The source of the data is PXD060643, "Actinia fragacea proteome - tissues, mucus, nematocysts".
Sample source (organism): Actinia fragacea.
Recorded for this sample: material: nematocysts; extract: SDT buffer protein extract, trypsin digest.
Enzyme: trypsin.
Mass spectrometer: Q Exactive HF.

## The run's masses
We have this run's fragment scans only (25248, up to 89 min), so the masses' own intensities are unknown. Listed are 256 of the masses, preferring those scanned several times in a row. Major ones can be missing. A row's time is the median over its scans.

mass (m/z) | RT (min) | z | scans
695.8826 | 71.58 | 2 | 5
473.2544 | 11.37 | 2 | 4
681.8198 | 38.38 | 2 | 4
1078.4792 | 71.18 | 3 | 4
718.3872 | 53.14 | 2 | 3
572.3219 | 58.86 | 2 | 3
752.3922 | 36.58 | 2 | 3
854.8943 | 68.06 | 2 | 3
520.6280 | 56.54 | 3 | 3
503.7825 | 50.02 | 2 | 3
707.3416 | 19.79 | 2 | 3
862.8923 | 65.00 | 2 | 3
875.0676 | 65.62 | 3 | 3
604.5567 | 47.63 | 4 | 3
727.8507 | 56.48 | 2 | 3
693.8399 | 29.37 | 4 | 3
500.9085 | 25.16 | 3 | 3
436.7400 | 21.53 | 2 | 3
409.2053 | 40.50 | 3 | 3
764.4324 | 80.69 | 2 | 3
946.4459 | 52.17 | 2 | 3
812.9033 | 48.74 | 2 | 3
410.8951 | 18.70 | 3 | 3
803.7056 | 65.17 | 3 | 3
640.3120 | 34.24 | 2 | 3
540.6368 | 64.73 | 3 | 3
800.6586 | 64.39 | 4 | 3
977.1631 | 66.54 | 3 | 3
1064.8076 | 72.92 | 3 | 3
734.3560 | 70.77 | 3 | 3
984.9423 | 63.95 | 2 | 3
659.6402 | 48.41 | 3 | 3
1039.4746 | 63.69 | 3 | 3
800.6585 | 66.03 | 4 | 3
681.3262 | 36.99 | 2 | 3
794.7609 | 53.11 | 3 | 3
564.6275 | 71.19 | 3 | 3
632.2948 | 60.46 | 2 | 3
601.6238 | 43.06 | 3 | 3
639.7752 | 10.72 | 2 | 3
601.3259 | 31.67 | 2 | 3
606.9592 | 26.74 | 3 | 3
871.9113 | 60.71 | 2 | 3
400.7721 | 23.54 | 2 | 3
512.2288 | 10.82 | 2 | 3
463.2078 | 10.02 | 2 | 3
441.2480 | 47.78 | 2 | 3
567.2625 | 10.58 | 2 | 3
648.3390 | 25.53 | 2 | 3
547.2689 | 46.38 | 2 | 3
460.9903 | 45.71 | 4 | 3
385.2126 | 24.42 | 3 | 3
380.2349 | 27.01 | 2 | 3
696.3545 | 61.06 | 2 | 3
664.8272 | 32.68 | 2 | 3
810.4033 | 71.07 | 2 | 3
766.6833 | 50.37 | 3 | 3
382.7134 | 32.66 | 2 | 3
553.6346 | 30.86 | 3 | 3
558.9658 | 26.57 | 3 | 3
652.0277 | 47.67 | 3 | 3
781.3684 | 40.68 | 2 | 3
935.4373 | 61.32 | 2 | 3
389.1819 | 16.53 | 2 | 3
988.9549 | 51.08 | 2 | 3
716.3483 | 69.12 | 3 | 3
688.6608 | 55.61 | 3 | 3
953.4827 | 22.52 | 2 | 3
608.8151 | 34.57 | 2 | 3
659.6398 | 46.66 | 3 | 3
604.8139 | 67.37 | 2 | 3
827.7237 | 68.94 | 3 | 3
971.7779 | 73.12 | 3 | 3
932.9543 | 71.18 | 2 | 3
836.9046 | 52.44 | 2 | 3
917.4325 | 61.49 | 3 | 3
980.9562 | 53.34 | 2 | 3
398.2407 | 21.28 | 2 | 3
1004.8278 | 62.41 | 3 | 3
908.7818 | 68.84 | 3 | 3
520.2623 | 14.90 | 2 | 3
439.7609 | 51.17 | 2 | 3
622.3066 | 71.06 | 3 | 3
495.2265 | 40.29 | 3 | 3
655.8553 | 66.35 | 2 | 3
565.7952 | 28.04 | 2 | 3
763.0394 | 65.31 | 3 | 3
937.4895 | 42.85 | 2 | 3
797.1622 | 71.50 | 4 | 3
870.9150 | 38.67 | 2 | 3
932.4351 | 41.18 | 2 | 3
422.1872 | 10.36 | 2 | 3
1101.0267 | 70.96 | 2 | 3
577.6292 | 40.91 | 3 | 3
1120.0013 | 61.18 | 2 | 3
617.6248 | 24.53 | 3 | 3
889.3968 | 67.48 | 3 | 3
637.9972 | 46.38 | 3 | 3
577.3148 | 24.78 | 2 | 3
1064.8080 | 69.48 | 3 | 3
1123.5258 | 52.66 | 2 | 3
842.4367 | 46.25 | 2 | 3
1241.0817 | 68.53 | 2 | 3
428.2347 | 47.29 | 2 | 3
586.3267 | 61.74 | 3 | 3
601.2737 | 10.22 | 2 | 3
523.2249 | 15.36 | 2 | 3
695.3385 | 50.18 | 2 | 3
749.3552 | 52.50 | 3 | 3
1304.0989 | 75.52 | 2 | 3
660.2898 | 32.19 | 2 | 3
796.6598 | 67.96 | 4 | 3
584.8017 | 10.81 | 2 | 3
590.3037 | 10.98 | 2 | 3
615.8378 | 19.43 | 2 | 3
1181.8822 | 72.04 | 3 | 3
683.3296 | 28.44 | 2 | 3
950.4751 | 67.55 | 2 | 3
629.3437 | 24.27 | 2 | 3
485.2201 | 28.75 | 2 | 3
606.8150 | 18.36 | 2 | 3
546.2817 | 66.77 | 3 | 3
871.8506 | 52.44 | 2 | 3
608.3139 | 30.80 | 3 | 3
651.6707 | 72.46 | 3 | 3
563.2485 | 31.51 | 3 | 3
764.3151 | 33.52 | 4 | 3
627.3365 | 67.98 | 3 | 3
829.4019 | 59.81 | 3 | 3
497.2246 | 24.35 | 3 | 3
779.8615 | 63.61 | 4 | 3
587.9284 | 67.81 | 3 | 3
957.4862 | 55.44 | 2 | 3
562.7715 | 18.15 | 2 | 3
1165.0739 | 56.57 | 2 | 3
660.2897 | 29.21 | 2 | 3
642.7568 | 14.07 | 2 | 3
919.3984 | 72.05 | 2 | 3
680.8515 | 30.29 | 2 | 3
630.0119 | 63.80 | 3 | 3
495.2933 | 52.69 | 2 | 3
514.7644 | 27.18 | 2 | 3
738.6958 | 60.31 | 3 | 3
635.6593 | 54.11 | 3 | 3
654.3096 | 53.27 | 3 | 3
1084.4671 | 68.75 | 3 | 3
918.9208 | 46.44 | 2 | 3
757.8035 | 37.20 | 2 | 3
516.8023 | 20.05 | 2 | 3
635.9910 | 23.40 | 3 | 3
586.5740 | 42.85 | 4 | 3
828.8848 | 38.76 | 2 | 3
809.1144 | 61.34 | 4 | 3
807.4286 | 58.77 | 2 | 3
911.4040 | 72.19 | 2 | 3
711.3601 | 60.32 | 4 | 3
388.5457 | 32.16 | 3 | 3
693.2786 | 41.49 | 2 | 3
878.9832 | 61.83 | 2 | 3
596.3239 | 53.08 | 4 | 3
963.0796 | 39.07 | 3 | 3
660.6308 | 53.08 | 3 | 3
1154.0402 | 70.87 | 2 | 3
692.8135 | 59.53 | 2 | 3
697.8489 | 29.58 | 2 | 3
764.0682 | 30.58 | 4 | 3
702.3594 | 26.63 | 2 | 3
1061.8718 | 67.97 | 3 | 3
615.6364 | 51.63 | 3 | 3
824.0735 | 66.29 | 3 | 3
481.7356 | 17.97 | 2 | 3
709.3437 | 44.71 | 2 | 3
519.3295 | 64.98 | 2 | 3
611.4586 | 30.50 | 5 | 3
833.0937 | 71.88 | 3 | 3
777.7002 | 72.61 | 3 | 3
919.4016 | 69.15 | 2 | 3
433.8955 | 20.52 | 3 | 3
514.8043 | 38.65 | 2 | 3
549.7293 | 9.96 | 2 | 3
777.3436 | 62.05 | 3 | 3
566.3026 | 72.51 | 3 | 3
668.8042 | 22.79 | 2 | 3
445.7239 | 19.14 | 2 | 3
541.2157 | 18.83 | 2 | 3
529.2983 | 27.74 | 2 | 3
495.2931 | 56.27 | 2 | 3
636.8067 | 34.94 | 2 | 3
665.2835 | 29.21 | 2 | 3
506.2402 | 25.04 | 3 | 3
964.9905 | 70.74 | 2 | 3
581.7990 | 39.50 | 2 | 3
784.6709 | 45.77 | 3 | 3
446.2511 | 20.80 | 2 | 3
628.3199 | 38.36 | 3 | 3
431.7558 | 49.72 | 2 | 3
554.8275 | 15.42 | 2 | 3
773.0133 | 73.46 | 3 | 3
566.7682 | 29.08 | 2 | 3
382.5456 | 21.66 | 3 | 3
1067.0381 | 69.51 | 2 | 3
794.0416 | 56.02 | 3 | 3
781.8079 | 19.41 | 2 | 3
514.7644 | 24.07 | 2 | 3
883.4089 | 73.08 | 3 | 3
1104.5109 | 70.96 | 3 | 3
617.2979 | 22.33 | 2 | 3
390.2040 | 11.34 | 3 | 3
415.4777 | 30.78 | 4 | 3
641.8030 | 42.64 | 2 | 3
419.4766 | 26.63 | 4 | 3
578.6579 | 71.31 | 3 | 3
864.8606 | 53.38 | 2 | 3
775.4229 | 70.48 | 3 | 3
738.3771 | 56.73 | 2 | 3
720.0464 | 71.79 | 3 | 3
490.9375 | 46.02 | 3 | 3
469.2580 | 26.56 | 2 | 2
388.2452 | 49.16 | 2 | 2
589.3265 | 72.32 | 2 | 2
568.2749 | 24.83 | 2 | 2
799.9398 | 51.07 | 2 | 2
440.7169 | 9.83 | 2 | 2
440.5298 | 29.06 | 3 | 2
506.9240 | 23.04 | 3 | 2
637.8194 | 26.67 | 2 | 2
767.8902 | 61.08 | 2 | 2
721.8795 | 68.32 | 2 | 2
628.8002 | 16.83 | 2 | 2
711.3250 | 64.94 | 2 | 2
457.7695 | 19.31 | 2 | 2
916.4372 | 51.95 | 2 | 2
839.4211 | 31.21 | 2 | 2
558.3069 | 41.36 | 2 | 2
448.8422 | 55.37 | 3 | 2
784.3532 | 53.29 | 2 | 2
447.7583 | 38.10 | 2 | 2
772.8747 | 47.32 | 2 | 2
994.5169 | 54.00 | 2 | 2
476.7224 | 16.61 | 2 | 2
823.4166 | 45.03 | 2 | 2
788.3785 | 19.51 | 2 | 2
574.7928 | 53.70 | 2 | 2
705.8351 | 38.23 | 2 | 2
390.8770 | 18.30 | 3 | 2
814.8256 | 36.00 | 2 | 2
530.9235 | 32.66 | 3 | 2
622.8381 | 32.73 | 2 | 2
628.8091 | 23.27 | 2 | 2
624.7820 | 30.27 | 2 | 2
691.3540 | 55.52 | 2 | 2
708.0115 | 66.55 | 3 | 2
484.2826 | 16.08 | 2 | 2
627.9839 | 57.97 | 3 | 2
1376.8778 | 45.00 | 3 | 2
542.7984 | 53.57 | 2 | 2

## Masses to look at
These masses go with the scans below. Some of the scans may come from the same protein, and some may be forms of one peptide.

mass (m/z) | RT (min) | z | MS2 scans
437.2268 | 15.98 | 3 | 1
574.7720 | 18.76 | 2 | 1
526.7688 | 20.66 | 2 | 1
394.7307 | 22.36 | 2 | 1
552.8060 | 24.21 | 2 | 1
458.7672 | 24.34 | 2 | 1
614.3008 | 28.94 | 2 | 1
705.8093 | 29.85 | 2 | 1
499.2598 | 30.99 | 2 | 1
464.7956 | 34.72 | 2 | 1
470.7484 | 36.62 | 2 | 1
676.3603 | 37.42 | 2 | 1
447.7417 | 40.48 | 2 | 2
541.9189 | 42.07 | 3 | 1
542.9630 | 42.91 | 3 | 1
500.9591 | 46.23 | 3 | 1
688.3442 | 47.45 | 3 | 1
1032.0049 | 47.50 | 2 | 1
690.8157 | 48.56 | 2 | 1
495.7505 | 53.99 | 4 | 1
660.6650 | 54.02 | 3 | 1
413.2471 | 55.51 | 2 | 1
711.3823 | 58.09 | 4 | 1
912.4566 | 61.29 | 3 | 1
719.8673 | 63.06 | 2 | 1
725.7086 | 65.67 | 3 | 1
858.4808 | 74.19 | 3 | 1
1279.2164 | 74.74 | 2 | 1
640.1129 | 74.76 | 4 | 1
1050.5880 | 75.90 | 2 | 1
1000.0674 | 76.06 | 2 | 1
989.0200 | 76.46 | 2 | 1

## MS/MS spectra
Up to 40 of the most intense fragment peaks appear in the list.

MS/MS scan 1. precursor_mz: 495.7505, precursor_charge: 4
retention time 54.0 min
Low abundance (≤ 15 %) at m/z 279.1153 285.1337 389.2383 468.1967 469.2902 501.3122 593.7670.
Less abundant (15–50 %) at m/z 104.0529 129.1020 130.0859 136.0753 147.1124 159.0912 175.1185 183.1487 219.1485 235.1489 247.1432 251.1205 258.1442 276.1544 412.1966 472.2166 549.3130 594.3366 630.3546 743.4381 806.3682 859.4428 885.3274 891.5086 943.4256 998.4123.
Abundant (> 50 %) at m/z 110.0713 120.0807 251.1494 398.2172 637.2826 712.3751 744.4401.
ID: IHFVPISGWHGDNMLEK
Estimated probability: 99%
Alternative assignments: -
Source protein: Elongation factor 1-alpha (LOC116294151, A0A6P8HMH9, Actinia tenebrosa)
Identified fragments: 104.05 M immonium; 110.07 H immonium; 120.08 F immonium; 129.10 y1-H2O; 130.09 y1-NH3; 147.11 y1; 159.09 W immonium; 219.15 int(FV-CO); 247.14 int(FV); 251.15 b2; 258.14 y2-H2O; 276.15 y2; 285.13 int(HF); 389.24 y3; 398.22 b3; 468.20 int(SGWH); 472.22 y8 2+; 593.77 y10 2+; 594.34 b5; 637.28 y11 2+; 806.37 y7; 943.43 y8

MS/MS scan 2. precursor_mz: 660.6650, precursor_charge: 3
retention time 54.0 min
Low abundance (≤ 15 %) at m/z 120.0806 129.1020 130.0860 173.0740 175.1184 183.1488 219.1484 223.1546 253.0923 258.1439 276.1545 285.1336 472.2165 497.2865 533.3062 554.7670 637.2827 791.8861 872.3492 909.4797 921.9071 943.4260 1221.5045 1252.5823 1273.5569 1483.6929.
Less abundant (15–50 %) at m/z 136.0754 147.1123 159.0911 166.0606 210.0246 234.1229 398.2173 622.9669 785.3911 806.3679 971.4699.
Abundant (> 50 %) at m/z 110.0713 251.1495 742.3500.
The same neutral mass as scan 1, at another charge and at about the same time. The peaks in common include scan 1's b2, b3, y1, y2, y7, y8, y8 2+ and y11 2+.
ID: IHFVPISGWHGDNMLEK
Estimated probability: 99%
Alternative assignments: -
Source protein: Elongation factor 1-alpha (LOC116294151, A0A6P8HMH9, Actinia tenebrosa)
Identified fragments: 110.07 H immonium; 120.08 F immonium; 129.10 y1-H2O; 130.09 y1-NH3; 147.11 y1; 159.09 W immonium; 223.15 a2; 251.15 b2; 258.14 y2-H2O; 276.15 y2; 285.13 int(HF); 398.22 b3; 472.22 y8 2+; 497.29 b4; 622.97 y16 3+; 637.28 y11 2+; 742.35 y13 2+; 791.89 y14 2+; 806.37 y7; 943.43 y8; 1273.56 y11; 1483.69 y13
Probable second peptide in the scan: HDDGFGVGSHWSNFVYR [z=3] - 175.12 y1; 253.09 b2; 785.39 y6; 872.35 b9; 971.47 y7; 1252.58 y10

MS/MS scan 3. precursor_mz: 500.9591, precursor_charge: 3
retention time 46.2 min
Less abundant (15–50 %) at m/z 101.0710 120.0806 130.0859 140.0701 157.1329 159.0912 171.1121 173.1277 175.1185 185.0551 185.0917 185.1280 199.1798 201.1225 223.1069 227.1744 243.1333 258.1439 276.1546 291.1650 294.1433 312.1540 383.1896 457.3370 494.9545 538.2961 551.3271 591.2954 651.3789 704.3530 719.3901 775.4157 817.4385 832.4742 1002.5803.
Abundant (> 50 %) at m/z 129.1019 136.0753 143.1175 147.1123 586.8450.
ID: QTVAVGIIKDVTEK
Estimated probability: 99%
Alternative assignments: -
Source protein: Elongation factor 1-alpha (LOC116294151, A0A6P8HMH9, Actinia tenebrosa)
Identified fragments: 101.07 a1; 129.10 y1-H2O; 130.09 y1-NH3; 143.12 int(VA-CO); 147.11 y1; 171.11 int(VA); 173.13 int(TV-CO); 199.18 int(II-CO); 201.12 int(TV); 227.17 int(II); 258.14 y2-H2O; 276.15 y2; 312.15 b3-NH3; 383.19 b4-NH3; 494.95 precursor-H2O 3+; 538.30 b6-H2O; 551.33 y10 2+; 586.85 y11 2+; 591.30 y5; 651.38 b7-H2O; 719.39 y6; 832.47 y7; 1002.58 y9

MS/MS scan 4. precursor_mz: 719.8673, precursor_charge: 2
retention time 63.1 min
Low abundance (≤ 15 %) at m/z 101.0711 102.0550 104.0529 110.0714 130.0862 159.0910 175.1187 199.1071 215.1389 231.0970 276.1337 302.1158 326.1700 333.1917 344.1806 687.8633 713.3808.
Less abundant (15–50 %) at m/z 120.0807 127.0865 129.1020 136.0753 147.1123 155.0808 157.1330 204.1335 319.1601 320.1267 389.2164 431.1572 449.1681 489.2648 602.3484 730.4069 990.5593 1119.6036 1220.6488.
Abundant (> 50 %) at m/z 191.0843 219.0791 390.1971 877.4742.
ID: no reliable match

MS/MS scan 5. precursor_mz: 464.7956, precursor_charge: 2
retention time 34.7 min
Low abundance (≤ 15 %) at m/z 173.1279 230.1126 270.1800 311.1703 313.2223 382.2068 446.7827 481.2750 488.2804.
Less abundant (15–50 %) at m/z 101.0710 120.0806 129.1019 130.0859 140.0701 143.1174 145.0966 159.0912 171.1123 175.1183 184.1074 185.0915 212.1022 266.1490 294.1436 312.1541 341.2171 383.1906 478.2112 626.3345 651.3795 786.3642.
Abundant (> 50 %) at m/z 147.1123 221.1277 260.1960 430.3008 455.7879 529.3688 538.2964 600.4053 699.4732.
Against scan 3, this peptide measures about 572.28 Da lighter. Shared peaks include scan 3's y1. Moved by the same mass: that scan's y7 to 260.20 (y2 here), y9 to 430.30 (y4 here).
ID: QTVAVGIIK
Estimated probability: 99%
Alternative assignments: -
Source protein: Elongation factor 1-alpha (LOC116294151, A0A6P8HMH9, Actinia tenebrosa)
Identified fragments: 101.07 a1; 129.10 y1-H2O; 130.09 y1-NH3; 143.12 int(VA-CO); 147.11 y1; 171.11 int(VA); 212.10 b2-H2O; 230.11 b2; 260.20 y2; 270.18 int(VAV); 311.17 b3-H2O; 312.15 b3-NH3; 341.22 int(AVGI); 382.21 b4-H2O; 383.19 b4-NH3; 430.30 y4; 455.79 precursor-H2O 2+; 481.28 b5-H2O; 529.37 y5; 538.30 b6-H2O; 600.41 y6; 651.38 b7-H2O; 699.47 y7

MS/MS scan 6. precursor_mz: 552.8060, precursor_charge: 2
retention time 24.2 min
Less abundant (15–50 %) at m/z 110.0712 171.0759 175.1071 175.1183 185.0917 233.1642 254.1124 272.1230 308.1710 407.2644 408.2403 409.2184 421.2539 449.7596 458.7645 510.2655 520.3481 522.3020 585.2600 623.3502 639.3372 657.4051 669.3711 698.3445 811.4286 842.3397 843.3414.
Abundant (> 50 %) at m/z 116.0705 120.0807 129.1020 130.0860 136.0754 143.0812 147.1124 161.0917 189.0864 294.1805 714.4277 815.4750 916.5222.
ID: STTTGHLIFK
Estimated probability: 99%
Alternative assignments: -
Source protein: Elongation factor 1-alpha (LOC116294151, A0A6P8HMH9, Actinia tenebrosa)
Identified fragments: 110.07 H immonium; 120.08 F immonium; 129.10 y1-H2O; 130.09 y1-NH3; 147.11 y1; 161.09 a2; 171.08 b2-H2O; 189.09 b2; 272.12 b3-H2O; 294.18 y2; 308.17 int(GHL); 407.26 y3; 408.24 y7 2+; 409.22 int(TGHL); 421.25 int(GHLI); 449.76 y8-H2O 2+; 458.76 y8 2+; 520.35 y4; 585.26 b6; 657.41 y5; 698.34 b7; 714.43 y6; 811.43 b8; 815.48 y7; 916.52 y8

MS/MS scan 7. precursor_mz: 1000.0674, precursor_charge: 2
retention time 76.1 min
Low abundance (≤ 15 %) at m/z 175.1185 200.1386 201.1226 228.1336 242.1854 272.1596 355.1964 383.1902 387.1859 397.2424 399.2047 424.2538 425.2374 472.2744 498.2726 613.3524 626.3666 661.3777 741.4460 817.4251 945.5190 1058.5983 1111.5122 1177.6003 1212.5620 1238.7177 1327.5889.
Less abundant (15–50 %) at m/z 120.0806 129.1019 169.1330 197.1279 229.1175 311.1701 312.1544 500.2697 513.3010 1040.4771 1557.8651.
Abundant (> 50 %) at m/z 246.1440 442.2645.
ID: VETGILKPGMLVTFAPVNL
Estimated probability: 99%
Alternative assignments: -
Source protein: Elongation factor 1-alpha (LOC116294151, A0A6P8HMH9, Actinia tenebrosa)
Identified fragments: 120.08 F immonium; 169.13 int(PV-CO); 197.13 int(PV); 201.12 a2; 228.13 y2-H2O; 229.12 b2; 242.19 int(LK); 246.14 y2; 272.16 int(TGI); 311.17 int(PVN); 312.15 b3-H2O; 387.19 b4; 399.20 int(PGML); 424.25 y4-H2O; 425.24 y4-NH3; 442.26 y4; 472.27 a5; 498.27 int(PGMLV); 500.27 b5; 513.30 y5; 613.35 b6; 661.38 b13-H2O 2+; 741.45 b7; 1238.72 b12; 1557.87 b15

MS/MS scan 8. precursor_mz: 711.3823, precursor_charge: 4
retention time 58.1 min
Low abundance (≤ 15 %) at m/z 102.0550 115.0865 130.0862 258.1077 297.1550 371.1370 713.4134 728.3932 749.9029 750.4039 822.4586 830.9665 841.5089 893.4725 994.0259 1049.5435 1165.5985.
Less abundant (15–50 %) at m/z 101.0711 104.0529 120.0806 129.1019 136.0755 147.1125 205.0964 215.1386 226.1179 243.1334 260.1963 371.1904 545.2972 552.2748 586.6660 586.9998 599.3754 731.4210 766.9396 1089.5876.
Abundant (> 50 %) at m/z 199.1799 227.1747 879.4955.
ID: IIIEQMQDNPQAIQEHLKNPEILK
Estimated probability: 99%
Alternative assignments: -
Source protein: Stress-induced-phosphoprotein 1 (LOC116296946, A0A6P8I070, Actinia tenebrosa)
Identified fragments: 101.07 Q immonium; 102.06 E immonium; 104.05 M immonium; 129.10 y1-H2O; 130.09 y1-NH3; 147.11 y1; 199.18 a2; 215.14 int(IE-CO); 226.12 int(PQ); 227.17 b2; 243.13 int(IE); 258.11 int(EQ); 260.20 y2; 297.16 int(PQA); 371.19 int(IEQ); 586.67 y15 3+; 587.00 y15 3+ isotope; 599.38 y5; 713.41 y6; 728.39 b6; 731.42 y12 2+; 766.94 y13 2+; 822.46 y14-NH3 2+; 830.97 y14 2+; 841.51 y7; 879.50 y15 2+; 994.03 y17 2+; 1049.54 y18-NH3 2+

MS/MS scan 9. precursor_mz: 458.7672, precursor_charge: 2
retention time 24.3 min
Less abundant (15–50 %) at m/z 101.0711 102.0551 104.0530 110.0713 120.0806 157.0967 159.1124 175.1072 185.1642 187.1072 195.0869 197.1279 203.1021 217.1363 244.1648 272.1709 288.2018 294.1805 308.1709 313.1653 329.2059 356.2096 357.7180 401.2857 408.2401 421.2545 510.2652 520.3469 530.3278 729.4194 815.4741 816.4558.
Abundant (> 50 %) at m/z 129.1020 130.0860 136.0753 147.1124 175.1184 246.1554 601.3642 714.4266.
Relative to scan 6, the neutral mass is about 188.08 Da lighter. Recurring here: scan 6's y1, y2, y4, y6, y7 and y7 2+. Moved by the same mass: scan 6's b7 to 510.27 (b5 here).
ID: TTGHLIFK
Estimated probability: 99%
Alternative assignments: -
Source protein: Elongation factor 1-alpha (LOC116294151, A0A6P8HMH9, Actinia tenebrosa)
Identified fragments: 110.07 H immonium; 120.08 F immonium; 129.10 y1-H2O; 130.09 y1-NH3; 147.11 y1; 175.11 a2; 203.10 b2; 294.18 y2; 308.17 int(GHL); 329.21 y5 2+; 357.72 y6 2+; 408.24 y7 2+; 421.25 int(GHLI); 510.27 b5; 520.35 y4; 714.43 y6; 815.47 y7

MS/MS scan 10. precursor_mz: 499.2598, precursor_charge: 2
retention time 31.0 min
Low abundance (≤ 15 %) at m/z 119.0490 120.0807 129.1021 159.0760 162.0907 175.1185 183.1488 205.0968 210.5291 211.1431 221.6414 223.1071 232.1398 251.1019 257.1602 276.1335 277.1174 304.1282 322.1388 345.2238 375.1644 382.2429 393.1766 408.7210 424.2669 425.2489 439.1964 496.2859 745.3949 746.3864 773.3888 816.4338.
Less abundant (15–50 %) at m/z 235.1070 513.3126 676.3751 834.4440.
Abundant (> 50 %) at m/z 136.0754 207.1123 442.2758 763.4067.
ID: YASYAPLGR
Estimated probability: 99%
Alternative assignments: -
Source protein: Elongation factor 1-alpha (LOC116294151, A0A6P8HMH9, Actinia tenebrosa)
Identified fragments: 136.08 Y immonium; 159.08 int(AS); 175.12 y1; 183.15 int(PL-CO); 207.11 a2; 211.14 int(PL); 221.64 y4 2+; 223.11 int(SY-CO); 232.14 y2; 235.11 b2; 251.10 int(SY); 257.16 y5 2+; 304.13 b3-H2O; 322.14 b3; 345.22 y3; 393.18 int(ASYA); 408.72 y8-H2O 2+; 424.27 y4-H2O; 425.25 y4-NH3; 442.28 y4; 496.29 y5-NH3; 513.31 y5; 676.38 y6; 745.39 y7-H2O; 746.39 y7-NH3; 763.41 y7; 816.43 y8-H2O; 834.44 y8

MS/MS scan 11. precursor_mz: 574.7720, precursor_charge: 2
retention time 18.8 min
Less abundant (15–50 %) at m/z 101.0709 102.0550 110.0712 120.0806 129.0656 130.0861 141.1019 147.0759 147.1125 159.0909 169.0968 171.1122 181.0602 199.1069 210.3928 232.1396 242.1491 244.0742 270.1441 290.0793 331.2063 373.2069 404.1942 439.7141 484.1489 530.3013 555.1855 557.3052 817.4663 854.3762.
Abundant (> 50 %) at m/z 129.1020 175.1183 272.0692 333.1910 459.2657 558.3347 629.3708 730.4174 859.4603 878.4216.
ID: EC[Carbamidomethyl]ETAVQVGR
Estimated probability: 99%
Alternative assignments: -
Source protein: Stress-induced-phosphoprotein 1 (LOC116296946, A0A6P8I070, Actinia tenebrosa)
Identified fragments: 101.07 Q immonium; 102.06 a1; 171.11 int(AV); 175.12 y1; 232.14 y2; 272.07 b2-H2O; 290.08 b2; 331.21 y3; 459.27 y4; 558.33 y5; 629.37 y6; 730.42 y7; 859.46 y8

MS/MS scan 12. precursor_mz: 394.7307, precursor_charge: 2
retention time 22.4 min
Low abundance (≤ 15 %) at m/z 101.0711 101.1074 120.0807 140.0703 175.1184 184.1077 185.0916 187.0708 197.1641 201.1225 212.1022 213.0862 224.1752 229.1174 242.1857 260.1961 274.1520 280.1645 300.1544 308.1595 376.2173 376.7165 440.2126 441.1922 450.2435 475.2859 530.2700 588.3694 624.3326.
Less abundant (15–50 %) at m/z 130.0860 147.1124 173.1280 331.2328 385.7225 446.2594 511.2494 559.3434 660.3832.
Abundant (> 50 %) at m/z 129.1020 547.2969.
ID: QTLDALK
Estimated probability: 99%
Alternative assignments: -
Source protein: Death-associated protein kinase 3-like (LOC116288077, A0A6P8H5A6, Actinia tenebrosa)
Identified fragments: 101.07 a1; 101.11 K immonium; 129.10 y1-H2O; 130.09 y1-NH3; 147.11 y1; 212.10 b2-H2O; 213.09 b2-NH3; 242.19 y2-H2O; 260.20 y2; 300.15 int(LDA); 331.23 y3; 385.72 precursor-H2O 2+; 440.21 b4-H2O; 441.19 b4-NH3; 446.26 y4; 511.25 b5-H2O; 559.34 y5; 624.33 b6-H2O

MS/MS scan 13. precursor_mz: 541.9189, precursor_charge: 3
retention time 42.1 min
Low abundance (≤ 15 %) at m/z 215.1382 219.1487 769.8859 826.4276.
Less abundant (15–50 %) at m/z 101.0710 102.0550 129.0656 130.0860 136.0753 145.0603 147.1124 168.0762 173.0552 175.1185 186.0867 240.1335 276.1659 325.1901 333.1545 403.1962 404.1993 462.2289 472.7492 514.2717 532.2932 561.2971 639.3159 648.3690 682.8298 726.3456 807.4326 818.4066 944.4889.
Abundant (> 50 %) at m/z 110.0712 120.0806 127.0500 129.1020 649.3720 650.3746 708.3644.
ID: GDSSGFEHVFVGETR
Estimated probability: 99%
Alternative assignments: -
Source protein: Uridylate-specific endoribonuclease (LOC116293595, A0A6P8HW80, Actinia tenebrosa)
Identified fragments: 102.06 E immonium; 110.07 H immonium; 120.08 F immonium; 145.06 a2; 173.06 b2; 175.12 y1; 276.17 y2; 462.23 y4; 472.75 y8 2+; 561.30 y5; 639.32 y11 2+; 682.83 y12 2+; 708.36 y6; 726.35 y13 2+; 807.43 y7; 944.49 y8

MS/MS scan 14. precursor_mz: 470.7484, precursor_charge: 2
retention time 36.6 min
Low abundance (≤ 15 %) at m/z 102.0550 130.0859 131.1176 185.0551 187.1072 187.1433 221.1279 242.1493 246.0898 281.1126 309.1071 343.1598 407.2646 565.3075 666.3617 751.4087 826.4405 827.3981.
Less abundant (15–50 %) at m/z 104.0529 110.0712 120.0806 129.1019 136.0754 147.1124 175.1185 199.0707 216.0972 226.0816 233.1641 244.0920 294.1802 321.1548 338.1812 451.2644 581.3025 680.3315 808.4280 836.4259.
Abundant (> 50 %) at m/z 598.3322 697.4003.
ID: NEVFIYR
Estimated probability: 99%
Alternative assignments: -
Source protein: NECAP-like protein CG9132 (LOC116286925, A0A6P8HA62, Actinia tenebrosa)
Identified fragments: 102.06 E immonium; 120.08 F immonium; 136.08 Y immonium; 175.12 y1; 216.10 a2; 226.08 b2-H2O; 244.09 b2; 321.15 y2-NH3; 338.18 y2; 343.16 b3; 451.26 y3; 581.30 y4-NH3; 598.33 y4; 697.40 y5; 808.43 y6-H2O; 826.44 y6

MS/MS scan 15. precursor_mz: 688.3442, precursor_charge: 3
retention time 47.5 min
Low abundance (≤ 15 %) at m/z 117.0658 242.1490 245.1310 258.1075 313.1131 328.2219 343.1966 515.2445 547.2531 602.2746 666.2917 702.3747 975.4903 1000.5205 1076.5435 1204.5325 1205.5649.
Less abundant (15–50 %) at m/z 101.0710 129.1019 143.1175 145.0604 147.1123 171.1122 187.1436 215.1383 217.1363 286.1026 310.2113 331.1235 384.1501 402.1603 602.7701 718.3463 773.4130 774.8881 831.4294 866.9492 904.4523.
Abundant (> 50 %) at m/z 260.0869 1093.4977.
ID: SGDAALVTLQPSKDMC[Propionamide]VEK
Estimated probability: 35%
Alternative assignments: -
Source protein: Elongation factor 1-alpha (LOC116294151, A0A6P8HMH9, Actinia tenebrosa), if the peptide is right
Identified fragments: 101.07 Q immonium; 117.07 a2; 129.10 y1-H2O; 145.06 b2; 147.11 y1; 258.11 int(DAA); 260.09 b3; 313.11 b4-H2O; 331.12 b4; 343.20 int(TLQ); 384.15 b5-H2O; 402.16 b5; 515.24 b6; 774.89 y13 2+; 831.43 y14 2+; 866.95 y15 2+

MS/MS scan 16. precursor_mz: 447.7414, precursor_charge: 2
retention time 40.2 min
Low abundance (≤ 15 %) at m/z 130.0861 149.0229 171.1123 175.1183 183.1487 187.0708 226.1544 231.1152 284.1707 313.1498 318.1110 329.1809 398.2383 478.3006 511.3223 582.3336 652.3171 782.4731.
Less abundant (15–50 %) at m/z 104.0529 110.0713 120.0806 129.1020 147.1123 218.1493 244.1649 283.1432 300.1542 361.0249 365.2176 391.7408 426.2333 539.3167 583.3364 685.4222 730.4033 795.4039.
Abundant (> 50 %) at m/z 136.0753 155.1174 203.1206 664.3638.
ID: VMGELFAK
Estimated probability: 99%
Alternative assignments: -
Source protein: NECAP-like protein CG9132 (LOC116286925, A0A6P8HA62, Actinia tenebrosa)
Identified fragments: 104.05 M immonium; 120.08 F immonium; 129.10 y1-H2O; 130.09 y1-NH3; 147.11 y1; 203.12 a2; 218.15 y2; 231.12 b2; 300.15 int(GEL); 318.11 int(MGE); 365.22 y3; 478.30 y4; 664.36 y6; 795.40 y7

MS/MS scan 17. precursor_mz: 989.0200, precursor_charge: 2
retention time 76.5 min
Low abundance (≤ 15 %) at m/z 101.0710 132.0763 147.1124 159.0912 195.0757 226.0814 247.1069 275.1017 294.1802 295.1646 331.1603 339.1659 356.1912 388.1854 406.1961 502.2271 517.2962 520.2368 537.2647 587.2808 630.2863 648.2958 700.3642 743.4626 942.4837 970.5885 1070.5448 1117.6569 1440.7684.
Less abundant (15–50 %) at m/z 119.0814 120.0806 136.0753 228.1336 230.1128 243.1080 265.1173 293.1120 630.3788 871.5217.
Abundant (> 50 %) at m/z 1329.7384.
ID: EYLNQPDFVQILEQLK
Estimated probability: 99%
Alternative assignments: -
Source protein: Stress-induced-phosphoprotein 1 (LOC116296946, A0A6P8I070, Actinia tenebrosa)
Identified fragments: 101.07 Q immonium; 120.08 F immonium; 136.08 Y immonium; 147.11 y1; 228.13 int(LN); 243.11 int(NQ); 265.12 a2; 275.10 b2-H2O; 293.11 b2; 356.19 int(LNQ); 388.19 b3-H2O; 406.20 b3; 502.23 b4-H2O; 517.30 y4; 520.24 b4; 587.28 int(PDFVQ); 630.29 b5-H2O; 630.38 y5; 648.30 b5; 700.36 int(PDFVQI); 743.46 y6; 871.52 y7; 970.59 y8; 1117.66 y9; 1329.74 y11; 1440.77 y12-NH3

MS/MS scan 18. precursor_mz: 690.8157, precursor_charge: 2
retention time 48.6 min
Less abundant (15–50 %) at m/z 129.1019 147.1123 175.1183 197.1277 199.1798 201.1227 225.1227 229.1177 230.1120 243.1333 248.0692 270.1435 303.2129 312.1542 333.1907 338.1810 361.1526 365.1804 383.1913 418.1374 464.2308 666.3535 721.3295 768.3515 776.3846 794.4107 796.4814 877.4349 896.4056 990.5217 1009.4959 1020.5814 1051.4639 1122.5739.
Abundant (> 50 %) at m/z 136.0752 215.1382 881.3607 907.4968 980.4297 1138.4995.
ID: ELSAVC[Carbamidomethyl]EQMWK
Estimated probability: 99%
Alternative assignments: -
Source protein: Uridylate-specific endoribonuclease (LOC116293595, A0A6P8HW80, Actinia tenebrosa)
Identified fragments: 129.10 y1-H2O; 147.11 y1; 201.12 int(LS); 215.14 a2; 225.12 b2-H2O; 243.13 b2; 312.15 b3-H2O; 333.19 y2; 383.19 b4-H2O; 418.14 int(C[Carbamidomethyl]EQ); 464.23 y3; 721.33 y5; 881.36 y6; 980.43 y7; 1051.46 y8; 1138.50 y9
Probable second peptide in the scan: SC[Carbamidomethyl]LLLQFTDKR [z=2] - 175.12 y1; 248.07 b2; 303.21 y2; 361.15 b3; 666.35 y5; 794.41 y6; 907.50 y7; 1020.58 y8

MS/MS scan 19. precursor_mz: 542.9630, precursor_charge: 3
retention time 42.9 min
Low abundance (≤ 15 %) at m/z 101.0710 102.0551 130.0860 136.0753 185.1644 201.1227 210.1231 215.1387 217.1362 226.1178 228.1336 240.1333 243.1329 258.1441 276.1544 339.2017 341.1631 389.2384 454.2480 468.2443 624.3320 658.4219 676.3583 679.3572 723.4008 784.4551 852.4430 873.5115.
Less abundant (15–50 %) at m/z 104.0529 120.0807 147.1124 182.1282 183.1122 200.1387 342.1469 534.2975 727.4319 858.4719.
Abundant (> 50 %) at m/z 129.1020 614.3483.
ID: FKEIEKEVSNYLK
Estimated probability: 90%
Alternative assignments: -
Source protein: Elongation factor 1-alpha (LOC116294151, A0A6P8HMH9, Actinia tenebrosa)
Identified fragments: 102.06 E immonium; 120.08 F immonium; 129.10 y1-H2O; 130.09 y1-NH3; 136.08 Y immonium; 147.11 y1; 624.33 y5; 676.36 y11 2+; 723.40 y6; 852.44 y7

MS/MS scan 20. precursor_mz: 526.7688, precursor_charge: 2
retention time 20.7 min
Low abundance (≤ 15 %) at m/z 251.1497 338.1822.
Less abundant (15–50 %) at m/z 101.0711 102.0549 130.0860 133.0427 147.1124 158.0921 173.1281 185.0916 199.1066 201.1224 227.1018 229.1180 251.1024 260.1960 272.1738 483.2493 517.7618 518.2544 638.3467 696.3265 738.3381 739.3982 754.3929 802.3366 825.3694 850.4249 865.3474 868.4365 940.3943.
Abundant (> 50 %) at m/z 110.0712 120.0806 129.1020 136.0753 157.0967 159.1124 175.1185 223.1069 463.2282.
ID: SPETSYQIK
Estimated probability: 99%
Alternative assignments: -
Source protein: Death-associated protein kinase 3-like (LOC116288077, A0A6P8H5A6, Actinia tenebrosa)
Identified fragments: 101.07 Q immonium; 102.05 E immonium; 129.10 y1-H2O; 130.09 y1-NH3; 136.08 Y immonium; 147.11 y1; 157.10 a2; 185.09 b2; 260.20 y2; 483.25 y8 2+; 517.76 precursor-H2O 2+; 518.25 precursor-NH3 2+; 638.35 y5; 739.40 y6; 850.42 y7-H2O; 868.44 y7

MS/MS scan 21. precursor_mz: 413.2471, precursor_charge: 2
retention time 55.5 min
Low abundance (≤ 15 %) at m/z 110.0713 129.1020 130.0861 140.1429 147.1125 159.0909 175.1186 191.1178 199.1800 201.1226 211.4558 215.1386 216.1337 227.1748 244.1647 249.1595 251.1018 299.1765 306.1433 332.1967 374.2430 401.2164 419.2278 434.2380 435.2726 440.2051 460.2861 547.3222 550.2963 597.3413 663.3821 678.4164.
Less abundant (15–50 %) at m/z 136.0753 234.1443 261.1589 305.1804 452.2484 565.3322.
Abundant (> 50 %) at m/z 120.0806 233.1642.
ID: FLLFASK
Estimated probability: 99%
Alternative assignments: -
Source protein: Probable glycerol kinase (LOC116303129, A0A6P8INL1, Actinia tenebrosa)
Identified fragments: 120.08 F immonium; 129.10 y1-H2O; 130.09 y1-NH3; 147.11 y1; 199.18 int(LL-CO); 216.13 y2-H2O; 227.17 int(LL); 233.16 a2; 234.14 y2; 261.16 b2; 305.18 y3; 306.14 int(FAS); 332.20 int(LFA); 374.24 b3; 419.23 int(LFAS); 434.24 y4-H2O; 452.25 y4; 547.32 y5-H2O; 565.33 y5; 678.42 y6

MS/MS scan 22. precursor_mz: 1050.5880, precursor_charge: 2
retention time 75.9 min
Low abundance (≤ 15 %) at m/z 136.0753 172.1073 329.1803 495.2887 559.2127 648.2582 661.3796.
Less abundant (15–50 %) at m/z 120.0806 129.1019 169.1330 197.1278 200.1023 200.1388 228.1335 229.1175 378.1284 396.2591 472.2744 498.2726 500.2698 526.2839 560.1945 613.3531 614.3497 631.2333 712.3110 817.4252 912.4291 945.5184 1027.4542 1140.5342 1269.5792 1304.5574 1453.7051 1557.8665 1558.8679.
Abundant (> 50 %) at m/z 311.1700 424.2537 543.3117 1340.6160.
Against scan 7, the neutral mass is about 101.04 Da heavier. Recurring here: that scan's b2, b5, b6 and b15. Moved by the same mass: that scan's y4 to 543.31 (y5 here), y5 to 614.35 (y6 here).
ID: VETGILKPGMLVTFAPVNLT
Estimated probability: 90%
Alternative assignments: -
Source protein: Elongation factor 1-alpha (LOC116294151, A0A6P8HMH9, Actinia tenebrosa)
Identified fragments: 120.08 F immonium; 229.12 b2; 311.17 int(PVN); 329.18 y3-H2O; 396.26 int(LKPG); 424.25 int(PVNL); 472.27 a5; 498.27 int(PGMLV); 500.27 b5; 526.28 y5-NH3; 543.31 y5; 613.35 b6; 614.35 y6; 661.38 b13-H2O 2+; 1557.87 b15; 1558.87 b15 isotope

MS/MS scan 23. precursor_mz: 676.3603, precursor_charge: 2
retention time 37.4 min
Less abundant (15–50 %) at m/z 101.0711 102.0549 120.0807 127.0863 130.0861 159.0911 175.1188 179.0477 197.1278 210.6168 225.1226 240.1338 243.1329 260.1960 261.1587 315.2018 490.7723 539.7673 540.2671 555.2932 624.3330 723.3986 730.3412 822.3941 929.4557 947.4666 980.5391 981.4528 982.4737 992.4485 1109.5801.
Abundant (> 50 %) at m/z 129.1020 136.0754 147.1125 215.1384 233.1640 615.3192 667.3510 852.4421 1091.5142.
Against scan 19, this peptide measures about 275.16 Da lighter. Shared peaks include scan 19's y1, y5, y6 and y7.
ID: EIEKEVSNYLK
Estimated probability: 99%
Alternative assignments: -
Source protein: Elongation factor 1-alpha (LOC116294151, A0A6P8HMH9, Actinia tenebrosa)
Identified fragments: 102.05 a1; 129.10 y1-H2O; 130.09 y1-NH3; 136.08 Y immonium; 147.11 y1; 215.14 a2; 225.12 b2-H2O; 243.13 b2; 260.20 y2; 490.77 y8 2+; 555.29 y9 2+; 624.33 y5; 667.35 precursor-H2O 2+; 723.40 y6; 852.44 y7; 929.46 b8; 980.54 y8; 1109.58 y9

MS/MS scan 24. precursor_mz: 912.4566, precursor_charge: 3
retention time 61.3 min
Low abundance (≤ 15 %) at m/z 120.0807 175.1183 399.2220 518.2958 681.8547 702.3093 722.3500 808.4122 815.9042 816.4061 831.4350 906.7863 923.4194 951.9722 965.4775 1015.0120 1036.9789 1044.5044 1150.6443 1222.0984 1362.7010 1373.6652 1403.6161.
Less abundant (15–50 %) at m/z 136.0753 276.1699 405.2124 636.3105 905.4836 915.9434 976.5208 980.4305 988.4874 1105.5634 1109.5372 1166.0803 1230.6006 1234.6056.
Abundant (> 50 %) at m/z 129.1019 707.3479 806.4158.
ID: FKELNQALQDADKEEAVVASC[Carbamidomethyl]TLR
Estimated probability: 99%
Alternative assignments: -
Source protein: Death-associated protein kinase 3-like (LOC116288077, A0A6P8H5A6, Actinia tenebrosa)
Identified fragments: 120.08 F immonium; 175.12 y1; 276.17 b2; 399.22 int(EAVV); 405.21 b3; 518.30 b4; 636.31 y5; 681.85 y12 2+; 707.35 y6; 806.42 y7; 815.90 b14 2+; 816.41 b14 2+ isotope; 831.44 b7; 905.48 y8; 906.79 precursor-NH3 3+; 915.94 b16 2+; 965.48 b17 2+; 976.52 y9; 988.49 y18 2+; 1015.01 b18 2+; 1105.56 y10; 1109.54 y20 2+; 1166.08 y21 2+; 1222.10 y22-NH3 2+; 1230.60 y22 2+; 1234.61 y11; 1362.70 y12; 1373.67 b12

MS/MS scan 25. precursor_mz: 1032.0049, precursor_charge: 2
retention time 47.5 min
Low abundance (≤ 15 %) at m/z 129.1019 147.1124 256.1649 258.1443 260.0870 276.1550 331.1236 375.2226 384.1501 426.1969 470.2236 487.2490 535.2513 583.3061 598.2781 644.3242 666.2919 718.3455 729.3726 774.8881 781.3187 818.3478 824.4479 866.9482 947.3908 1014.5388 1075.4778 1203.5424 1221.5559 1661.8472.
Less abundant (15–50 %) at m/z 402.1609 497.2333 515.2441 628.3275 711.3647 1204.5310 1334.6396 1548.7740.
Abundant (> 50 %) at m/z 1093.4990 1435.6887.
ID: not identified

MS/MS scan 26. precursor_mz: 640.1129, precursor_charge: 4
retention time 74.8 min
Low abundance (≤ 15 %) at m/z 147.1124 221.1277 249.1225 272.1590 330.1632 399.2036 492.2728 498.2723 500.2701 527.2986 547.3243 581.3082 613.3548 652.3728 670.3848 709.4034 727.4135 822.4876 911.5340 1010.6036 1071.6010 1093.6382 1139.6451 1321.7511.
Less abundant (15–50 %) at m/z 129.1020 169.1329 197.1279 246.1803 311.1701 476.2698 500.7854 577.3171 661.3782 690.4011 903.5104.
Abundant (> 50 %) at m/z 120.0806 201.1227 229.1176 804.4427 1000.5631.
Compared with scan 22, the neutral mass is about 457.26 Da heavier. Recurring here: scan 22's b2, b5 and b6. Shifted by that mass: scan 22's y5 to 1000.56 (y9 here), y6 to 1071.60 (y10 here).
ID: VETGILKPGMLVTFAPVNLTTEVK
Estimated probability: 99%
Alternative assignments: -
Source protein: Elongation factor 1-alpha (LOC116294151, A0A6P8HMH9, Actinia tenebrosa)
Identified fragments: 120.08 F immonium; 129.10 y1-H2O; 147.11 y1; 169.13 int(PV-CO); 197.13 int(PV); 201.12 a2; 221.13 int(TF-CO); 229.12 b2; 246.18 y2; 249.12 int(TF); 272.16 int(TGI); 311.17 int(PVN); 330.16 b3; 399.20 int(PGML); 476.27 y4; 492.27 y9-NH3 2+; 498.27 int(PGMLV); 500.27 b5; 500.79 y9 2+; 527.30 y10-H2O 2+; 577.32 y5; 613.35 b6; 661.38 b13-H2O 2+; 670.38 b13 2+; 690.40 y6; 804.44 y7; 903.51 y8; 1000.56 y9; 1071.60 y10; 1139.65 b11; 1321.75 b13-H2O

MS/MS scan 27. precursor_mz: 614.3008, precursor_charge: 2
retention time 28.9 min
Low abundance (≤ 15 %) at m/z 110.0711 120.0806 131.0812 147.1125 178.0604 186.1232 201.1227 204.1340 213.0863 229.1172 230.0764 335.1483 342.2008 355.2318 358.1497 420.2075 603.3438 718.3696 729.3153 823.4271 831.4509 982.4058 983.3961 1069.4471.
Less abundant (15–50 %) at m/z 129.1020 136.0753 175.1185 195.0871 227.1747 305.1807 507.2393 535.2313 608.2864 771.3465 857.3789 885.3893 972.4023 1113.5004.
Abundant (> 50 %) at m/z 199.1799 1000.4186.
ID: LLDNYTSDTGK at M+1
Estimated probability: 99%
Alternative assignments: -
Source protein: Uridylate-specific endoribonuclease (LOC116293595, A0A6P8HW80, Actinia tenebrosa)
Identified fragments: 129.10 y1-H2O; 136.08 Y immonium; 147.11 y1; 186.12 y2-H2O; 199.18 a2; 201.12 int(LD-CO); 204.13 y2; 227.17 b2; 229.12 int(LD); 230.08 int(DN); 305.18 y3; 342.20 b3; 420.21 y4; 507.24 y5; 608.29 y6; 771.35 y7; 885.39 y8; 982.41 y9-H2O; 983.40 y9-NH3; 1000.42 y9; 1113.50 y10

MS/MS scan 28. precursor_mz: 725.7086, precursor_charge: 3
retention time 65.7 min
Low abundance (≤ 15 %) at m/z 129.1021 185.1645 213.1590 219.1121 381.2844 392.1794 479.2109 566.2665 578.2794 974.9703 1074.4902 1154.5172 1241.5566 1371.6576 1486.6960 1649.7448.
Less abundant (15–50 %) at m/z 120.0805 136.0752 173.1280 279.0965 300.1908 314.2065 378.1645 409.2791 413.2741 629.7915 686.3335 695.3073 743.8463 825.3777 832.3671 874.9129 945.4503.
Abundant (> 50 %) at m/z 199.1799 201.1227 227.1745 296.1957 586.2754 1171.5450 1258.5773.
ID: ILSLVYDISPELHENYRN
Estimated probability: 99%
Alternative assignments: -
Source protein: V-type proton ATPase subunit G (LOC116294531, A0A6P8HZH9, Actinia tenebrosa)
Identified fragments: 136.08 Y immonium; 173.13 int(LS-CO); 185.16 int(LV-CO); 199.18 a2; 201.12 int(LS); 213.16 int(LV); 227.17 b2; 279.10 int(YD); 296.20 b3-H2O; 300.19 int(SLV); 314.21 b3; 378.16 int(VYD); 392.18 int(YDI); 409.28 b4-H2O; 413.27 int(LSLV); 479.21 int(YDIS); 566.27 y4; 586.28 y9 2+; 629.79 y10 2+; 686.33 y11 2+; 695.31 y5; 743.85 y12 2+; 825.38 y13 2+; 832.37 y6; 874.91 y14 2+; 945.45 y7; 974.97 y16 2+; 1074.49 y8; 1154.52 y9-NH3; 1171.55 y9; 1241.56 y10-NH3; 1258.58 y10; 1371.66 y11; 1486.70 y12; 1649.74 y13

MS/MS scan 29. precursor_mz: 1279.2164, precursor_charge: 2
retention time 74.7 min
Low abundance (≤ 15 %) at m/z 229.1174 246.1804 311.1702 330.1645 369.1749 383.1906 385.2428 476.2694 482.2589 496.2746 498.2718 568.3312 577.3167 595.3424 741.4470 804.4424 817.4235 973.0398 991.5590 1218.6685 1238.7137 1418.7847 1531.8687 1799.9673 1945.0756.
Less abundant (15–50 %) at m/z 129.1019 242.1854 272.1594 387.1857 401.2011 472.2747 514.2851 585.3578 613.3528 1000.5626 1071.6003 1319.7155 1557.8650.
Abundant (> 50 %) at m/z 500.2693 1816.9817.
Same neutral mass as scan 26, at another charge and at about the same time. The peaks in common include that scan's b5, b6, y2, y4, y5, y7, y9 and y10.
ID: VETGILKPGMLVTFAPVNLTTEVK
Estimated probability: 99%
Alternative assignments: -
Source protein: Elongation factor 1-alpha (LOC116294151, A0A6P8HMH9, Actinia tenebrosa)
Identified fragments: 129.10 y1-H2O; 229.12 b2; 242.19 int(LK); 246.18 y2; 272.16 int(TGI); 311.17 int(PVN); 330.16 b3; 369.17 b4-H2O; 385.24 int(TGIL); 387.19 b4; 401.20 int(ETGI); 472.27 a5; 476.27 y4; 482.26 b5-H2O; 498.27 int(PGMLV); 500.27 b5; 577.32 y5; 585.36 a6; 595.34 b6-H2O; 613.35 b6; 741.45 b7; 804.44 y7; 973.04 y18 2+; 1000.56 y9; 1071.60 y10; 1218.67 y11; 1238.71 b12; 1319.72 y12; 1418.78 y13; 1531.87 y14; 1557.87 b15; 1799.97 y17-NH3; 1816.98 y17; 1945.08 y18

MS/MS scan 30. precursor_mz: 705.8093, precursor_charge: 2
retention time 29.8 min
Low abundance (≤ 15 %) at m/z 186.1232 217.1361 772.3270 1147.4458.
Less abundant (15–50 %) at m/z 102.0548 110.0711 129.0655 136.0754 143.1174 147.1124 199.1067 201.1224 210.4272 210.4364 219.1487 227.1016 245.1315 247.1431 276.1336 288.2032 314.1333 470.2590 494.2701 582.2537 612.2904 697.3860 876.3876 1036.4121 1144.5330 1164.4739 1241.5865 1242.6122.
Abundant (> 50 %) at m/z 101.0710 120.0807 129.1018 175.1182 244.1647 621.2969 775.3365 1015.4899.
ID: VFQC[Carbamidomethyl]TPC[Carbamidomethyl]DEVR
Estimated probability: 95%
Alternative assignments: -
Source protein: Phospholipase (LOC116308139, A0A6P8J9E8, Actinia tenebrosa)
Identified fragments: 101.07 Q immonium; 102.05 E immonium; 120.08 F immonium; 175.12 y1; 219.15 a2; 247.14 b2; 775.34 y6; 876.39 y7; 1036.41 y8; 1147.45 y9-NH3; 1164.47 y9

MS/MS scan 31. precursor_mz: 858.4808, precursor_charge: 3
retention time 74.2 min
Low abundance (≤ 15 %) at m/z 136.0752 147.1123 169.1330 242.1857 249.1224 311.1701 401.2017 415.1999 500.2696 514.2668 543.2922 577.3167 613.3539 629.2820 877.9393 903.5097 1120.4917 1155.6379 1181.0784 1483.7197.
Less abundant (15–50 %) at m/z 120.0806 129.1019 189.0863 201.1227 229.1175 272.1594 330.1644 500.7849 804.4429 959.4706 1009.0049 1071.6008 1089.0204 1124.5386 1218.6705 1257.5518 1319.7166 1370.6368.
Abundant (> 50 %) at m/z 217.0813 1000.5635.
Compared with scan 26, this peptide measures about 16.00 Da heavier. Shared peaks include that scan's b6, y1, y5, y7, y8, y9, y9 2+ and y10. Shifted by that mass: that scan's b11 to 1155.64.
ID: VETGILKPGM[Oxidation]LVTFAPVNLTTEVK
Estimated probability: 98%
Alternative assignments: -
Source protein: Elongation factor 1-alpha (LOC116294151, A0A6P8HMH9, Actinia tenebrosa)
Identified fragments: 120.08 F immonium; 129.10 y1-H2O; 147.11 y1; 201.12 a2; 229.12 b2; 242.19 int(LK); 249.12 int(TF); 272.16 int(TGI); 311.17 int(PVN); 330.16 b3; 401.20 int(ETGI); 415.20 int(PGM[Oxidation]L); 500.27 b5; 500.78 y9 2+; 514.27 int(PGM[Oxidation]LV); 577.32 y5; 613.35 b6; 804.44 y7; 903.51 y8; 1000.56 y9; 1071.60 y10; 1155.64 b11; 1218.67 y11; 1319.72 y12

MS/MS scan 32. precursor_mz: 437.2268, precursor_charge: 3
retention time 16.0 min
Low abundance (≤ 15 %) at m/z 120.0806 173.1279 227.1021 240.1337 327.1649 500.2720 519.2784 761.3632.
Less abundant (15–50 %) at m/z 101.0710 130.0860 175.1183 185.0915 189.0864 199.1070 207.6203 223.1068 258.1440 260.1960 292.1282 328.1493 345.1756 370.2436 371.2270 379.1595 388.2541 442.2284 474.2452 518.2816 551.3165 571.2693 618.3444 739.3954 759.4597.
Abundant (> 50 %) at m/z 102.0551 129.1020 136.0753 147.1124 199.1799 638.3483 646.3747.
Compared with scan 20, the neutral mass is about 257.14 Da heavier. Shared peaks include scan 20's y1, y2, y5 and y6. Shifted by that mass: scan 20's b2 to 442.23 (b4 here).
ID: KESPETSYQIK
Estimated probability: 99%
Alternative assignments: -
Source protein: Death-associated protein kinase 3-like (LOC116288077, A0A6P8H5A6, Actinia tenebrosa)
Identified fragments: 101.07 Q immonium; 102.06 E immonium; 129.10 y1-H2O; 130.09 y1-NH3; 136.08 Y immonium; 147.11 y1; 185.09 int(SP); 189.09 int(TS); 199.11 int(PE-CO); 227.10 int(PE); 240.13 b2-H2O; 258.14 b2; 260.20 y2; 292.13 int(YQ); 327.16 b3-H2O; 328.15 b3-NH3; 345.18 b3; 370.24 y3-H2O; 371.23 y3-NH3; 379.16 int(SYQ); 388.25 y3; 442.23 b4; 474.25 y8-H2O 2+; 551.32 y4; 571.27 b5; 638.35 y5; 739.40 y6

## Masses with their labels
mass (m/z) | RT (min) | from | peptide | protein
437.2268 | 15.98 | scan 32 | KESPETSYQIK | Death-associated protein kinase 3-like (A0A6P8H5A6)
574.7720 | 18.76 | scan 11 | EC[Carbamidomethyl]ETAVQVGR | Stress-induced-phosphoprotein 1 (A0A6P8I070)
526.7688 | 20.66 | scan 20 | SPETSYQIK | Death-associated protein kinase 3-like (A0A6P8H5A6)
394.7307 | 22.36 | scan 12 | QTLDALK | Death-associated protein kinase 3-like (A0A6P8H5A6)
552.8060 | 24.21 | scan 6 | STTTGHLIFK | Elongation factor 1-alpha (A0A6P8HMH9)
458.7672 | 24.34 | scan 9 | TTGHLIFK | Elongation factor 1-alpha (A0A6P8HMH9)
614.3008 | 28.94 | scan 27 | LLDNYTSDTGK at M+1 | Uridylate-specific endoribonuclease (A0A6P8HW80)
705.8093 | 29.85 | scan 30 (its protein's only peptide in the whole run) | VFQC[Carbamidomethyl]TPC[Carbamidomethyl]DEVR | Phospholipase (A0A6P8J9E8) (rests on one peptide)
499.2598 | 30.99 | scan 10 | YASYAPLGR | Elongation factor 1-alpha (A0A6P8HMH9)
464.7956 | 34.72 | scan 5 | QTVAVGIIK | Elongation factor 1-alpha (A0A6P8HMH9)
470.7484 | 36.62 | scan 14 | NEVFIYR | NECAP-like protein CG9132 (A0A6P8HA62)
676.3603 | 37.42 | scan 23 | EIEKEVSNYLK | Elongation factor 1-alpha (A0A6P8HMH9)
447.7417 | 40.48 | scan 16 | VMGELFAK | NECAP-like protein CG9132 (A0A6P8HA62)
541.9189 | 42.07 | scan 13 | GDSSGFEHVFVGETR | Uridylate-specific endoribonuclease (A0A6P8HW80)
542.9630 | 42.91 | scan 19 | FKEIEKEVSNYLK | Elongation factor 1-alpha (A0A6P8HMH9)
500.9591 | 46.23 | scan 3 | QTVAVGIIKDVTEK | Elongation factor 1-alpha (A0A6P8HMH9)
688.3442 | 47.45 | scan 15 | SGDAALVTLQPSKDMC[Propionamide]VEK (only a guess) | Elongation factor 1-alpha (A0A6P8HMH9), if the peptide is right
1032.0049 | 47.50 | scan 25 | unknown | -
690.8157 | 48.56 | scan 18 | ELSAVC[Carbamidomethyl]EQMWK | Uridylate-specific endoribonuclease (A0A6P8HW80)
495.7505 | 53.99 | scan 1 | IHFVPISGWHGDNMLEK | Elongation factor 1-alpha (A0A6P8HMH9)
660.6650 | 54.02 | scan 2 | IHFVPISGWHGDNMLEK | Elongation factor 1-alpha (A0A6P8HMH9)
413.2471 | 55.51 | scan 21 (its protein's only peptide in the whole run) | FLLFASK | Probable glycerol kinase (A0A6P8INL1) (rests on one peptide)
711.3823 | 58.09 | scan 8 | IIIEQMQDNPQAIQEHLKNPEILK | Stress-induced-phosphoprotein 1 (A0A6P8I070)
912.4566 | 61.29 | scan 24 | FKELNQALQDADKEEAVVASC[Carbamidomethyl]TLR | Death-associated protein kinase 3-like (A0A6P8H5A6)
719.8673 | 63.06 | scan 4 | unknown | -
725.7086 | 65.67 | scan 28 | ILSLVYDISPELHENYRN | V-type proton ATPase subunit G (A0A6P8HZH9)
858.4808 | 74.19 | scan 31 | VETGILKPGM[Oxidation]LVTFAPVNLTTEVK | Elongation factor 1-alpha (A0A6P8HMH9)
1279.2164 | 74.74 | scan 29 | VETGILKPGMLVTFAPVNLTTEVK | Elongation factor 1-alpha (A0A6P8HMH9)
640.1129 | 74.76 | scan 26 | VETGILKPGMLVTFAPVNLTTEVK | Elongation factor 1-alpha (A0A6P8HMH9)
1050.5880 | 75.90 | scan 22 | VETGILKPGMLVTFAPVNLT | Elongation factor 1-alpha (A0A6P8HMH9)
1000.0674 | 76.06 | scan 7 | VETGILKPGMLVTFAPVNL | Elongation factor 1-alpha (A0A6P8HMH9)
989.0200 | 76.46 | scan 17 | EYLNQPDFVQILEQLK | Stress-induced-phosphoprotein 1 (A0A6P8I070)

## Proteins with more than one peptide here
- Scans 1, 2, 3, 5, 6, 7, 9, 10, 19, 22, 23, 26, 29 and 31: 11 peptides of Elongation factor 1-alpha (LOC116294151, A0A6P8HMH9, Actinia tenebrosa). These scans cover residues 29-38, 175-187, 196-212, 276-299, 424-432 and 440-453 of its 471 residues. Scan 15 may belong here too.
- Scans 8, 11 and 17: 3 peptides of Stress-induced-phosphoprotein 1 (LOC116296946, A0A6P8I070, Actinia tenebrosa). These scans cover residues 147-162, 291-300 and 515-538 of its 552 residues.
- Scans 12, 20, 24 and 32: 4 peptides of Death-associated protein kinase 3-like (LOC116288077, A0A6P8H5A6, Actinia tenebrosa). These scans cover residues 18-28, 127-133 and 295-318 of its 333 residues.
- Scans 13, 18 and 27: 3 peptides of Uridylate-specific endoribonuclease (LOC116293595, A0A6P8HW80, Actinia tenebrosa). These scans cover residues 11-21, 74-84 and 149-163 of its 282 residues.
- Scans 14 and 16: 2 peptides of NECAP-like protein CG9132 (LOC116286925, A0A6P8HA62, Actinia tenebrosa). These scans cover residues 14-20 and 63-70 of its 273 residues.